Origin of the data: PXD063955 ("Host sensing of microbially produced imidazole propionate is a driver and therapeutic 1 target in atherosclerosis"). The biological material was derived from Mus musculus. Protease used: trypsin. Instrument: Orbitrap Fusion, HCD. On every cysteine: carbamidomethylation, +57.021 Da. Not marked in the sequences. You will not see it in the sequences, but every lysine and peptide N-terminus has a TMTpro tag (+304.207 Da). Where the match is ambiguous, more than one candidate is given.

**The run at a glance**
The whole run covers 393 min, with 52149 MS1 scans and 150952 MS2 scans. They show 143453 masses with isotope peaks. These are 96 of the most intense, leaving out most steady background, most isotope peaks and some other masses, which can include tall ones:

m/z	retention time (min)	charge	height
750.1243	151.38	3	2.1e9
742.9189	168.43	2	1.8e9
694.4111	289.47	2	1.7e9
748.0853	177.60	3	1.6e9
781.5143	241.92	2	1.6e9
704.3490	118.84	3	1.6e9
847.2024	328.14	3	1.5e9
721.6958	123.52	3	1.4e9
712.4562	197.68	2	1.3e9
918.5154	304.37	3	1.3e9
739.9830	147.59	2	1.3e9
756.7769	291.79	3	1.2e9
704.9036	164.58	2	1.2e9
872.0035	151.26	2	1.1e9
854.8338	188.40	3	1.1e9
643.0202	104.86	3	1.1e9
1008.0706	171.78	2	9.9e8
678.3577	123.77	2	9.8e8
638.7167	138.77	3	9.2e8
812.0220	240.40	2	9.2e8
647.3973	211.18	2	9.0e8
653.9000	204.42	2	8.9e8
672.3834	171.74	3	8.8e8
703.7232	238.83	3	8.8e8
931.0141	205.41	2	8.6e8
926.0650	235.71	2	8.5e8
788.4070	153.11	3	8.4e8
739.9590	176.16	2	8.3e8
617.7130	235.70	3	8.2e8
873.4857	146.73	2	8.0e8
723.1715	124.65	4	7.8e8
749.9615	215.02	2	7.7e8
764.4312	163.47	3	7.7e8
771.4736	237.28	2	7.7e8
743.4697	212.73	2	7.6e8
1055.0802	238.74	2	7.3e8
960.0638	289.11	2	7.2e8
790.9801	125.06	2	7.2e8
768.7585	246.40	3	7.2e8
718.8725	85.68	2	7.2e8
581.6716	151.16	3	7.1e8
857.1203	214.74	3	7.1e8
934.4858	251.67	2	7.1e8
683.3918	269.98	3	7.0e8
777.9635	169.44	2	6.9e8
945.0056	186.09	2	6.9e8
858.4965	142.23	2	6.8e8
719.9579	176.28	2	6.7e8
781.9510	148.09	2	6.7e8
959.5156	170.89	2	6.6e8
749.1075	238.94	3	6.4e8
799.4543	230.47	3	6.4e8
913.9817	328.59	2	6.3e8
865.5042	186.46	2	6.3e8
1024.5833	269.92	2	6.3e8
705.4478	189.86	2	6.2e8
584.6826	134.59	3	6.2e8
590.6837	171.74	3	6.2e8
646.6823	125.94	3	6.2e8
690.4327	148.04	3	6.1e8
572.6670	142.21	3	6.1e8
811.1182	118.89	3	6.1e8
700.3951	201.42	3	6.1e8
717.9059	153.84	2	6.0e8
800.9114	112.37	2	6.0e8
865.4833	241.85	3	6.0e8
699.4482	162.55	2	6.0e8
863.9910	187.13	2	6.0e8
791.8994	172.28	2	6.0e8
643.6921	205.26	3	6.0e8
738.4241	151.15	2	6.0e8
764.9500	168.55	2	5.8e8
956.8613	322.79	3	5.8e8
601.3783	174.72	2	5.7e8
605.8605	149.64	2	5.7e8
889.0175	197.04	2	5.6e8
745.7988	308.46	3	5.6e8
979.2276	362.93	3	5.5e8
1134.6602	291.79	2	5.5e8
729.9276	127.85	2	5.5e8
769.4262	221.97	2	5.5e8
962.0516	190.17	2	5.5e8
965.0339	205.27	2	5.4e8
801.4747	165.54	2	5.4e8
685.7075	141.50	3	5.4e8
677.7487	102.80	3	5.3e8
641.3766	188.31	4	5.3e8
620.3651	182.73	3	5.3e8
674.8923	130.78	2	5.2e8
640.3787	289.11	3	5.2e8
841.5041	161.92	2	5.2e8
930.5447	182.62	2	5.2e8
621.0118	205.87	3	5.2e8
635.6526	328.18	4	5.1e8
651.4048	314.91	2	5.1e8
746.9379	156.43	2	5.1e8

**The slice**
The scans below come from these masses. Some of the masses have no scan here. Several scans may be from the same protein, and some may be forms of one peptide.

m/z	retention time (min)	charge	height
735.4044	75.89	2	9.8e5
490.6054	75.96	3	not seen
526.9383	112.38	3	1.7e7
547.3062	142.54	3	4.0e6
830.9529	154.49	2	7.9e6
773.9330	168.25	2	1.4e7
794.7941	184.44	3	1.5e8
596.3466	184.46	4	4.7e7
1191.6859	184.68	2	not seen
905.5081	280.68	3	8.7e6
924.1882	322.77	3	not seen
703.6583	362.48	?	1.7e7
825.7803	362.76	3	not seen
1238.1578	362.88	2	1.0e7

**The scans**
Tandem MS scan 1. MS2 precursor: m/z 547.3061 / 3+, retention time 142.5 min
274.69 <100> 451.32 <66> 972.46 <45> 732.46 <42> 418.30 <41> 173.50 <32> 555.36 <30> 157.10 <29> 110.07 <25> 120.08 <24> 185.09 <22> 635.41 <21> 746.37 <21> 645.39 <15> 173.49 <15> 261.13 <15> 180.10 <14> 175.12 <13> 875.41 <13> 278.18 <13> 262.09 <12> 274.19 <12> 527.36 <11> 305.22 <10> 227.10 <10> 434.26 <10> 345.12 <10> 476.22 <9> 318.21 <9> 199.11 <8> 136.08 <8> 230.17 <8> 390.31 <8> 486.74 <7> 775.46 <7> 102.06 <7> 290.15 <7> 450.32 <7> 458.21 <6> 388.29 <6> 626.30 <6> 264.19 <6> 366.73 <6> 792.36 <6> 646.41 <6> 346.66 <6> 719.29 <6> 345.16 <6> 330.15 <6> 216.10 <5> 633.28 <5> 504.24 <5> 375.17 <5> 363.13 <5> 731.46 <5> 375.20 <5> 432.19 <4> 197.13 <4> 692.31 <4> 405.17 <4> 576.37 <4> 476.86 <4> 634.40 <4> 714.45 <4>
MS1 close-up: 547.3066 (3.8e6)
What each peak is: [(175.12, "y1 +R"), (375.20, "y3 +AE"), (504.24, "y4 +E"), (633.28, "y5 +E"), (746.37, "y6 +L"), (875.41, "y7 +E"), (972.46, "y8 +P"), (486.74, "y8++"), (418.30, "b1 +L"), (555.36, "b2 +H"), (278.18, "b2++"), (390.31, "a1"), (527.36, "a2"), (102.06, "E immonium"), (110.07, "H immonium"), (305.22, "intact tag")]
Top hit: LHIPELEEAER
P(correct): 99%
Other candidates: none
Source protein: Piezo-type mechanosensitive ion channel component 1 (Piezo1, E2JF22)

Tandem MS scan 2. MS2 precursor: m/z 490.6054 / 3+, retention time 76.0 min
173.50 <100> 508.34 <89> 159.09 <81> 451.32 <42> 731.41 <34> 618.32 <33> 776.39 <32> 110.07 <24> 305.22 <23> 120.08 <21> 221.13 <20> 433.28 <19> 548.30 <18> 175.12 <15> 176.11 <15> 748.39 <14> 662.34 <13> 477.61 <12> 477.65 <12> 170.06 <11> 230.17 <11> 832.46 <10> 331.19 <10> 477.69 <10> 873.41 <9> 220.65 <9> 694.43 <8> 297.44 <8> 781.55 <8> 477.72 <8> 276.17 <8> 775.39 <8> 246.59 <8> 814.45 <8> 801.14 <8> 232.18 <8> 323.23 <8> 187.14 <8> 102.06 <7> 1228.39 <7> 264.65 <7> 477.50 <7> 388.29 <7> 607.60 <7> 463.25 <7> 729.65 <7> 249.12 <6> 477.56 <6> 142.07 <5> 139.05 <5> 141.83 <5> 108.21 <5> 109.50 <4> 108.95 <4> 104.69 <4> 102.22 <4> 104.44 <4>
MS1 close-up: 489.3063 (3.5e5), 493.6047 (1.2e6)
What each peak is: [(451.32, "y1 +K"), (508.34, "y2 +G"), (694.43, "y3 +W"), (433.28, "b1 +Q"), (548.30, "b2 +D"), (662.34, "b3 +N"), (776.39, "b4 +N"), (748.39, "a4"), (159.09, "W immonium"), (305.22, "intact tag")]
Top hit: QDNNWGK
P(correct): 99%
Other candidates: none
Source protein: Galectin-3 (Lgals3, P16110)

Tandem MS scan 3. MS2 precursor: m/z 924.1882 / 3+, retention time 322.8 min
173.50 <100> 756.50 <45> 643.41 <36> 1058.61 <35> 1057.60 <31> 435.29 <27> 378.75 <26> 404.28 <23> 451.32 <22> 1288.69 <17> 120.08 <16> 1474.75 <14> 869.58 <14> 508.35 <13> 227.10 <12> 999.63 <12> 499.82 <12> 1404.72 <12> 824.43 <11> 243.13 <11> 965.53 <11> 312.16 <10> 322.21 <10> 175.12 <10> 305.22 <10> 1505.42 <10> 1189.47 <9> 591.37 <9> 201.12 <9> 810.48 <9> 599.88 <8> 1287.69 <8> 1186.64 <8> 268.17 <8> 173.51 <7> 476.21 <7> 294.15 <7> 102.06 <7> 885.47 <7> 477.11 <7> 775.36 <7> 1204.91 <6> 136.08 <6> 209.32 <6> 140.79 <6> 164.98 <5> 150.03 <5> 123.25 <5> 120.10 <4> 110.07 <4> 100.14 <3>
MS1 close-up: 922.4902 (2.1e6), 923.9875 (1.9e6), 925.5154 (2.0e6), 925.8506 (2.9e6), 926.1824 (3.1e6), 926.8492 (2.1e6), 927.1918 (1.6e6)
What each peak is: [(175.12, "y1 +R"), (1057.60, "y9"), (1186.64, "y10 +E"), (1287.69, "y11 +T"), (404.28, "b1 +V"), (643.41, "b4 +PAA"), (756.50, "b5 +L"), (869.58, "b6 +L"), (102.06, "E immonium"), (305.22, "intact tag"), (1058.61, "y9 isotope")]
Top hit: VPAALLEVTVADTEPTQTQTLLR
P(correct): 90%
Other candidates: none
Source protein: Piezo-type mechanosensitive ion channel component 1 (Piezo1, E2JF22)

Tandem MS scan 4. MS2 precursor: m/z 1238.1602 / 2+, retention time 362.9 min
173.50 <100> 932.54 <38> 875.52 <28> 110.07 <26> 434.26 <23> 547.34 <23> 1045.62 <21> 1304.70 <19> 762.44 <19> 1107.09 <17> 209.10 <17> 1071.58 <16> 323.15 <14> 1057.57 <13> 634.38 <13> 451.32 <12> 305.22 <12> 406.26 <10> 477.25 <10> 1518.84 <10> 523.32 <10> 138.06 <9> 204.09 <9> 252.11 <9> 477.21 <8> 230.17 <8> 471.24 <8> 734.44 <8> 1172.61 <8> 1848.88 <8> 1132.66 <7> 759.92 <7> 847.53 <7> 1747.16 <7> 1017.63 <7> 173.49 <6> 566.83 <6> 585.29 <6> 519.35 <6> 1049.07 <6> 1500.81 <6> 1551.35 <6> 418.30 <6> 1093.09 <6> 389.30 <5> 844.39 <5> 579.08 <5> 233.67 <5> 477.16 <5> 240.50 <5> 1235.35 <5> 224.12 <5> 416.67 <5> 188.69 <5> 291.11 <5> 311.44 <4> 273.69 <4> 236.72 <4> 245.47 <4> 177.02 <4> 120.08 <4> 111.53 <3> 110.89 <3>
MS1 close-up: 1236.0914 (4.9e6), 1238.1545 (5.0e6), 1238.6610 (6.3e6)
What each peak is: [(471.24, "y4"), (585.29, "y5 +N"), (434.26, "b1 +E"), (547.34, "b2 +I"), (634.38, "b3 +S"), (762.44, "b4 +Q"), (875.52, "b5 +L"), (932.54, "b6 +G"), (1045.62, "b7 +I"), (1132.66, "b8 +S"), (1304.70, "b10 +GD"), (1518.84, "b12 +IT"), (1071.58, "b18++"), (1107.09, "b19++ +A"), (1172.61, "b20++ +M"), (406.26, "a1"), (519.35, "a2"), (734.44, "a4"), (847.53, "a5"), (1017.63, "a7"), (209.10, "internal HA"), (224.12, "internal NH-CO"), (252.11, "internal NH"), (323.15, "internal ANH"), (110.07, "H immonium"), (305.22, "intact tag")]
Top hit: EISQLGISGDITLTSANHAMI
P(correct): 99%
Other candidates: none
Source protein: Galectin-3 (Lgals3, P16110)

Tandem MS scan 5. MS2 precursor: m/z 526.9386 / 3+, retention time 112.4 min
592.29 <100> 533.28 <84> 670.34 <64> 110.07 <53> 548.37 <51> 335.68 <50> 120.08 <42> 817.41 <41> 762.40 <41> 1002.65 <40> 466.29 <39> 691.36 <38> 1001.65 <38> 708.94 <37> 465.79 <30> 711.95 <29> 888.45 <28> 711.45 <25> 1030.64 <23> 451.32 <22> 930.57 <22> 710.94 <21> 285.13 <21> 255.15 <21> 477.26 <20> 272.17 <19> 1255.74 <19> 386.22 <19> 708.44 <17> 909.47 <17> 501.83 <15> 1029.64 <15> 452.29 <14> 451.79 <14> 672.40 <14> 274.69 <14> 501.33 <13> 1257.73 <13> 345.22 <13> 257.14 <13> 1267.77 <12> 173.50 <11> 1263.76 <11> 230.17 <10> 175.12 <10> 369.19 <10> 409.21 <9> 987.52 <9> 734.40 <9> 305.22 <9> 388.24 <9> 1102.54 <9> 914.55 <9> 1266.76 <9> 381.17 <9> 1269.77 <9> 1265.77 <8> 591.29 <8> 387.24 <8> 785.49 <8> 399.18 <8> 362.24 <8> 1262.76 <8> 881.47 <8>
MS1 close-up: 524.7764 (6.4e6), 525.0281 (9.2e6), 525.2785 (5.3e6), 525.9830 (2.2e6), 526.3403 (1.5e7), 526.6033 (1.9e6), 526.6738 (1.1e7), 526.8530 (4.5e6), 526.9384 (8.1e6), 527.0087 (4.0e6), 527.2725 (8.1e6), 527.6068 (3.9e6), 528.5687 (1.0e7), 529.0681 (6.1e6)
What each peak is: [(175.12, "y1 +R"), (272.17, "y2 +P"), (386.22, "y3 +N"), (533.28, "y4 +F"), (670.34, "y5 +H"), (335.68, "y5++"), (817.41, "y6 +F"), (409.21, "y6++"), (888.45, "y7 +A"), (987.52, "y8 +V"), (1102.54, "y9 +D"), (362.24, "b1 +G"), (477.26, "b2 +N(deam)"), (592.29, "b3 +D"), (691.36, "b4 +V"), (762.40, "b5 +A"), (909.47, "b6 +F"), (255.15, "y2-NH3"), (369.19, "y3-NH3"), (734.40, "a5"), (881.47, "a6"), (257.14, "internal FH-CO"), (285.13, "internal FH"), (399.18, "internal HFN"), (110.07, "H immonium"), (120.08, "F immonium"), (305.22, "intact tag")]
Top hit: GN(deam)DVAFHFNPR
P(correct): 99%
Other candidates: none
Source protein: Galectin-3 (Lgals3, P16110)

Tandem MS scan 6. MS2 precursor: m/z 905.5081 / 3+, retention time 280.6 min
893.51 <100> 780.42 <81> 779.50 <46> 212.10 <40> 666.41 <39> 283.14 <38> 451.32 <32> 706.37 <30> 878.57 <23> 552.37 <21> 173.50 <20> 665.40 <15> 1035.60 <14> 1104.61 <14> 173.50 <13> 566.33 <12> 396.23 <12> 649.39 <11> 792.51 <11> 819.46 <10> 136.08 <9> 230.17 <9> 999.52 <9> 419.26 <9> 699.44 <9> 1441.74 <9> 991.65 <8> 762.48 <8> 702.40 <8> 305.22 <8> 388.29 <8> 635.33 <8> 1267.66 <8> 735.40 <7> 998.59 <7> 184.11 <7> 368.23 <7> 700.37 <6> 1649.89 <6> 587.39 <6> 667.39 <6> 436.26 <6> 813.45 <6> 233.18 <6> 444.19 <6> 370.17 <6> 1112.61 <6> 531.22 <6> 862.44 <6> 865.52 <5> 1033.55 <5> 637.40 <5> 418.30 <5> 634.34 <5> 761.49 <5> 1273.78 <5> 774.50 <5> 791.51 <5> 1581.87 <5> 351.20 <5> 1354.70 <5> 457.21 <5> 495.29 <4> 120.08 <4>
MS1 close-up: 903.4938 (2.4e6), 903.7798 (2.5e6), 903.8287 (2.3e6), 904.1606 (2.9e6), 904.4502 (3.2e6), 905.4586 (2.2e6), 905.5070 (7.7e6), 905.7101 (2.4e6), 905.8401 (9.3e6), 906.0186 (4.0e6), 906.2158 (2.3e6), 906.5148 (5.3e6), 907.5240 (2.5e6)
What each peak is: [(451.32, "y1 +K"), (552.37, "y2 +T"), (666.41, "y3 +N"), (779.50, "y4 +L"), (878.57, "y5 +V"), (991.65, "y6 +L"), (1273.78, "y9 +PNA"), (637.40, "y9++"), (419.26, "b1 +N"), (566.33, "b2 +F"), (665.40, "b3 +V"), (780.42, "b4 +D"), (893.51, "b5 +L"), (1104.61, "b7 +PN"), (1267.66, "b8 +Y"), (1354.70, "b9 +S"), (1441.74, "b10 +S"), (649.39, "y3-NH3"), (761.49, "y4-H2O"), (762.48, "y4-NH3"), (865.52, "a5"), (184.11, "internal PN-CO"), (212.10, "internal PN"), (283.14, "internal PNA"), (370.17, "internal SPNA"), (396.23, "internal PNAL"), (495.29, "internal PNALV"), (120.08, "F immonium"), (136.08, "Y immonium"), (305.22, "intact tag")]
Top hit: NFVDLPNYSSPNALVLNTK
P(correct): 99%
Other candidates: none
Source protein: Piezo-type mechanosensitive ion channel component 1 (Piezo1, E2JF22)
Likely co-fragmented peptide: MTYIGEIFTK, charge 2, m/z 906.02; its peaks: y3 699.44, b3 700.37, b4 813.45, y6 998.59, b6 999.52, b7 1112.61

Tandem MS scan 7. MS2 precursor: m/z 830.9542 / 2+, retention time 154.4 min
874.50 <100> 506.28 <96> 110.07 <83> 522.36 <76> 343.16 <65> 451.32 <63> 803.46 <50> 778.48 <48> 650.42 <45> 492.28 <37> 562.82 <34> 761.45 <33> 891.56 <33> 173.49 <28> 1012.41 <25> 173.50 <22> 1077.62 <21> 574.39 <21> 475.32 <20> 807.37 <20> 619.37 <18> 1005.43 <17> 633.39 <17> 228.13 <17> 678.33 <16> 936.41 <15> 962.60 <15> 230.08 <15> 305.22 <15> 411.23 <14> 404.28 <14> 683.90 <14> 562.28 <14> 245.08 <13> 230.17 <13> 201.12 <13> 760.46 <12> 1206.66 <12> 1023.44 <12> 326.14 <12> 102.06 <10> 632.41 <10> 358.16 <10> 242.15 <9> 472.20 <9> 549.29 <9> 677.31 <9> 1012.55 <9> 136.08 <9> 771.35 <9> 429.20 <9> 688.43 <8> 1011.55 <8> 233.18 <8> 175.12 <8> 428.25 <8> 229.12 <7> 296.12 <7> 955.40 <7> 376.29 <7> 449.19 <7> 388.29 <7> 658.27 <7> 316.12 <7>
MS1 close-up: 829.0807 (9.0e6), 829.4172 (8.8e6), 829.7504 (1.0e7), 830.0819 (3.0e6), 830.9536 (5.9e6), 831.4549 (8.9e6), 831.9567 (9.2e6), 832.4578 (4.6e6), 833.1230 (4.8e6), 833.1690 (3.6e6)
What each peak is: [(296.12, "y2 +YN"), (404.28, "b1 +V"), (475.32, "b2 +A"), (574.39, "b3 +V"), (688.43, "b4 +N"), (803.46, "b5 +D"), (874.50, "b6 +A"), (1011.55, "b7 +H"), (506.28, "b7++"), (562.82, "b8++ +L"), (619.37, "b9++ +L"), (376.29, "a1"), (110.07, "H immonium"), (136.08, "Y immonium"), (305.22, "intact tag"), (1012.55, "b7 isotope")]
Top hit: VAVNDAHLLQYN
P(correct): 99%
Other candidates: none
Source protein: Galectin-3 (Lgals3, P16110)

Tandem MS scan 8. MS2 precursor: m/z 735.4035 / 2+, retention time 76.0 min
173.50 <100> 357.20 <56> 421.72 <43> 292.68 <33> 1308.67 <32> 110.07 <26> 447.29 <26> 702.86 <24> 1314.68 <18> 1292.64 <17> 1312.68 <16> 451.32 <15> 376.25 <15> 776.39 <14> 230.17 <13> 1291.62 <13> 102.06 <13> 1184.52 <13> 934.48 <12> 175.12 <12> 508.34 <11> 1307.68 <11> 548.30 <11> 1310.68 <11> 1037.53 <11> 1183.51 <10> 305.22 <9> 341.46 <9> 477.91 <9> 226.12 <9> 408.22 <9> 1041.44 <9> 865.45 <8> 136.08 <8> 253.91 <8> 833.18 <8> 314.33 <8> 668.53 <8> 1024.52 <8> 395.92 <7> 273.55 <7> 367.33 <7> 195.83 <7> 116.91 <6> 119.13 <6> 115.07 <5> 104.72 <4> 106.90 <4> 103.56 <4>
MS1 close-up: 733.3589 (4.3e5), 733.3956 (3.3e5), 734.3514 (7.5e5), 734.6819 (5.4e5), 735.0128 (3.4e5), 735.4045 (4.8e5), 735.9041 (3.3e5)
The same neutral mass as scan 2, in a different charge state and at about the same time. The peaks in common include scan 2's b2, b4, y1 and y2.
What each peak is: [(451.32, "y1 +K"), (508.34, "y2 +G"), (1037.53, "y6"), (548.30, "b2 +QD"), (776.39, "b4 +NN"), (305.22, "intact tag")]
Top hit: QDNNWGK
P(correct): 90%
Other candidates: none
Source protein: Galectin-3 (Lgals3, P16110)

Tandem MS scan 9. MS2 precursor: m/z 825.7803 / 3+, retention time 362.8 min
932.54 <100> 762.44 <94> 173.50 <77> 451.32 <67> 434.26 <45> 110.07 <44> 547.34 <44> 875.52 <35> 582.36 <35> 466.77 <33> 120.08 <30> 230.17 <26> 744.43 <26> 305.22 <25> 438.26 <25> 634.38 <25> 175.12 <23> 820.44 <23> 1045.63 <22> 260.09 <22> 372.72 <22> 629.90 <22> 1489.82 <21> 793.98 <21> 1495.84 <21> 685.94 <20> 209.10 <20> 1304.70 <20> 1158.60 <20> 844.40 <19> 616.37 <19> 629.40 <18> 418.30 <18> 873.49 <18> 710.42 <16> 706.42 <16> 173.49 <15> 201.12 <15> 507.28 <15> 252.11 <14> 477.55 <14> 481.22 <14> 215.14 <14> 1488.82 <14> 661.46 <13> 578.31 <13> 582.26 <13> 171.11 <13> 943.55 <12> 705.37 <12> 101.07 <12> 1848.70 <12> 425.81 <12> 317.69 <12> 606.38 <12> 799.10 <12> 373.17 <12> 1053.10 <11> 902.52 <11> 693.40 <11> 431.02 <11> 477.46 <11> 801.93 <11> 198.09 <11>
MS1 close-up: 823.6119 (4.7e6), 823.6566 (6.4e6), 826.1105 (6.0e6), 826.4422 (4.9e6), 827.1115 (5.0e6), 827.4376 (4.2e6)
Same neutral mass as scan 4, in a different charge state and at about the same time. Shared peaks include that scan's b1, b2, b3, b4, b5, b6, b7 and b10.
What each peak is: [(844.40, "y8"), (434.26, "b1 +E"), (547.34, "b2 +I"), (634.38, "b3 +S"), (762.44, "b4 +Q"), (875.52, "b5 +L"), (932.54, "b6 +G"), (1045.63, "b7 +I"), (1304.70, "b10 +SGD"), (616.37, "b3-H2O"), (744.43, "b4-H2O"), (606.38, "a3"), (260.09, "internal SGD"), (373.17, "internal ISGD"), (101.07, "Q immonium"), (110.07, "H immonium"), (305.22, "intact tag")]
Top hit: EISQLGISGDITLTSANHAMI
P(correct): 90%
Other candidates: none
Source protein: Galectin-3 (Lgals3, P16110)

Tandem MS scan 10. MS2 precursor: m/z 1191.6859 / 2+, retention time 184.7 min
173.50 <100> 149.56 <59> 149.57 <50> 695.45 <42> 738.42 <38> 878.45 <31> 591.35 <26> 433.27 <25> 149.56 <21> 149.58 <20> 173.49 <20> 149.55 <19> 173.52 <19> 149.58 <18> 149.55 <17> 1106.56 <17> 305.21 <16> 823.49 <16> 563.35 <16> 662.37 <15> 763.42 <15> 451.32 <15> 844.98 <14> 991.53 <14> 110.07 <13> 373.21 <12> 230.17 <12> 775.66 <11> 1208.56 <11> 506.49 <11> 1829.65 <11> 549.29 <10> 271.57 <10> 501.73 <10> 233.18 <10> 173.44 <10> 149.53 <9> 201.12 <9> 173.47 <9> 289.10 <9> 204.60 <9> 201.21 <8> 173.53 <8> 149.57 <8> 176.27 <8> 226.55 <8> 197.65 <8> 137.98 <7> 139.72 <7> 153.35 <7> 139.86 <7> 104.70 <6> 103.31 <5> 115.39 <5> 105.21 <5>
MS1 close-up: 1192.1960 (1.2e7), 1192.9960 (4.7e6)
What each peak is: [(451.32, "y1 +K"), (695.45, "y3 +PF"), (433.27, "b1 +Q"), (591.35, "b3 +SA"), (738.42, "b4 +F"), (563.35, "a3"), (305.21, "intact tag")]
Top hit: QSAFPFESGKPFK
P(correct): 90%
Other candidates: none
Source protein: Galectin-3 (Lgals3, P16110)

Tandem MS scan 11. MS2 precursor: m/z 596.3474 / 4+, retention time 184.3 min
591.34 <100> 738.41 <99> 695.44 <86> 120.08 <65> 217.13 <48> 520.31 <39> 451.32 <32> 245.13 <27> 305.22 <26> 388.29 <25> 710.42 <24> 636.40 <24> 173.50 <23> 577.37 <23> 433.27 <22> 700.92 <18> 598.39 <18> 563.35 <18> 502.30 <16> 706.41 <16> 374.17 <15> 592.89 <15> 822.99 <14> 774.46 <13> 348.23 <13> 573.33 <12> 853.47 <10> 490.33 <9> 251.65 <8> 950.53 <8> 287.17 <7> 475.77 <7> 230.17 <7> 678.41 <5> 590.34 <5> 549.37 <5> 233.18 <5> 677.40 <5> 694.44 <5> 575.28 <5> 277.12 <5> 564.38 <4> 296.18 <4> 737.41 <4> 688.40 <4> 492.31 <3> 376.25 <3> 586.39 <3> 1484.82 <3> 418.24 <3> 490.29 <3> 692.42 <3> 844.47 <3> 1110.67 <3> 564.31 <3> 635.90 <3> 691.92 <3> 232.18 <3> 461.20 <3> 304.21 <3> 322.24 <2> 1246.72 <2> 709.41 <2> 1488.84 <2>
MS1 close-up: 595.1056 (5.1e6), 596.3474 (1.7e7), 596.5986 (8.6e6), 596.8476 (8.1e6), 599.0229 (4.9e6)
Same neutral mass as scan 10, at another charge and at about the same time. The peaks in common include that scan's b1, b3, b4, y1 and y3.
What each peak is: [(451.32, "y1 +K"), (598.39, "y2 +F"), (695.44, "y3 +P"), (348.23, "y3++"), (564.38, "y4++ +K"), (592.89, "y5++ +G"), (636.40, "y6++ +S"), (700.92, "y7++ +E"), (774.46, "y8++ +F"), (822.99, "y9++ +P"), (433.27, "b1 +Q"), (520.31, "b2 +S"), (591.34, "b3 +A"), (738.41, "b4 +F"), (844.47, "b10++"), (691.92, "y7-H2O++"), (692.42, "y7-NH3++"), (502.30, "b2-H2O"), (573.33, "b3-H2O"), (492.31, "a2"), (563.35, "a3"), (710.42, "a4"), (217.13, "internal FP-CO"), (245.13, "internal FP"), (277.12, "internal FE"), (374.17, "internal PFE"), (461.20, "internal PFES"), (490.33, "internal GK"), (577.37, "internal SGK"), (706.41, "internal ESGK"), (950.53, "internal PFESGK"), (120.08, "F immonium"), (305.22, "intact tag")]
Top hit: QSAFPFESGKPFK
P(correct): 99%
Other candidates: none
Source protein: Galectin-3 (Lgals3, P16110)

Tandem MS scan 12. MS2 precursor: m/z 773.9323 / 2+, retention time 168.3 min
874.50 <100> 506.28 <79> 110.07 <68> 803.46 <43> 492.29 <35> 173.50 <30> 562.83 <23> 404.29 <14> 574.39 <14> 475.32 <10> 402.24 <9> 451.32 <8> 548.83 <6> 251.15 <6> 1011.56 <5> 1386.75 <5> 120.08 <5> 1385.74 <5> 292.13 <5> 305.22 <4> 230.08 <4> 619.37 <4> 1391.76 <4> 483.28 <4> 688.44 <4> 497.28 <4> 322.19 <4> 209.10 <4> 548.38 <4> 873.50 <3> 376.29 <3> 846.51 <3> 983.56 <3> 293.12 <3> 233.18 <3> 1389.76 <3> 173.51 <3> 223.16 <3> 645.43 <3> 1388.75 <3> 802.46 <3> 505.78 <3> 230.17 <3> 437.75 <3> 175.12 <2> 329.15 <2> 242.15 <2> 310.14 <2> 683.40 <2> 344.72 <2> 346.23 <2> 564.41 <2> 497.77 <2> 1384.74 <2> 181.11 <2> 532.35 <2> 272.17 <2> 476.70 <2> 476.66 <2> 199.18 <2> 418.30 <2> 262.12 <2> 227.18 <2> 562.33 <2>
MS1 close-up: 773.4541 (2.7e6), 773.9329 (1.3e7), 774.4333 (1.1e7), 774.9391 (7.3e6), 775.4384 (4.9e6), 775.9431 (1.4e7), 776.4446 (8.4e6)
Compared with scan 7, this peptide measures about 114.04 Da lighter. Shared peaks include that scan's b3, b4, b5, b6, b7, b7++, b8++ and b9++.
What each peak is: [(310.14, "y2 +QY"), (404.29, "b1 +V"), (475.32, "b2 +A"), (574.39, "b3 +V"), (688.44, "b4 +N"), (803.46, "b5 +D"), (874.50, "b6 +A"), (1011.56, "b7 +H"), (506.28, "b7++"), (562.83, "b8++ +L"), (619.37, "b9++ +L"), (683.40, "b10++ +Q"), (292.13, "y2-H2O"), (293.12, "y2-NH3"), (497.28, "b7-H2O++"), (497.77, "b7-NH3++"), (376.29, "a1"), (846.51, "a6"), (181.11, "internal AH-CO"), (199.18, "internal LL-CO"), (209.10, "internal AH"), (223.16, "internal HL-CO"), (227.18, "internal LL"), (230.08, "internal ND"), (242.15, "internal LQ"), (251.15, "internal HL"), (322.19, "internal AHL"), (329.15, "internal VND"), (110.07, "H immonium"), (305.22, "intact tag")]
Top hit: VAVNDAHLLQY
P(correct): 99%
Other candidates: none
Source protein: Galectin-3 (Lgals3, P16110)

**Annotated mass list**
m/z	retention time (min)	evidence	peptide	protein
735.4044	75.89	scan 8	QDNNWGK	Lgals3
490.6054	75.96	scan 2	QDNNWGK	Lgals3
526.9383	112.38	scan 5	GN(deam)DVAFHFNPR	Lgals3
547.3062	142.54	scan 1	LHIPELEEAER	Piezo1
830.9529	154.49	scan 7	VAVNDAHLLQYN	Lgals3
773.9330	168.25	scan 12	VAVNDAHLLQY	Lgals3
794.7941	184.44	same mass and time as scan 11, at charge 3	QSAFPFESGKPFK	Lgals3
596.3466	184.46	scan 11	QSAFPFESGKPFK	Lgals3
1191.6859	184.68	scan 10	QSAFPFESGKPFK	Lgals3
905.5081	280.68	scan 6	NFVDLPNYSSPNALVLNTK	Piezo1
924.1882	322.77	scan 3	VPAALLEVTVADTEPTQTQTLLR	Piezo1
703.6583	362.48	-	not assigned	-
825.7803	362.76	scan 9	EISQLGISGDITLTSANHAMI	Lgals3
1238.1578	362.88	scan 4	EISQLGISGDITLTSANHAMI	Lgals3

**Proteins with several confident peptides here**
- Scans 1, 3 and 6: 3 peptides of Piezo-type mechanosensitive ion channel component 1 (Piezo1, E2JF22). These scans cover residues 296-314, 550-572 and 1654-1664 of its 2547 residues.
- Scans 2, 4, 5, 7, 8, 9, 10, 11 and 12: 6 peptides of Galectin-3 (Lgals3, P16110). These scans cover residues 166-176, 191-197, 201-213, 225-236 and 244-264 of its 264 residues.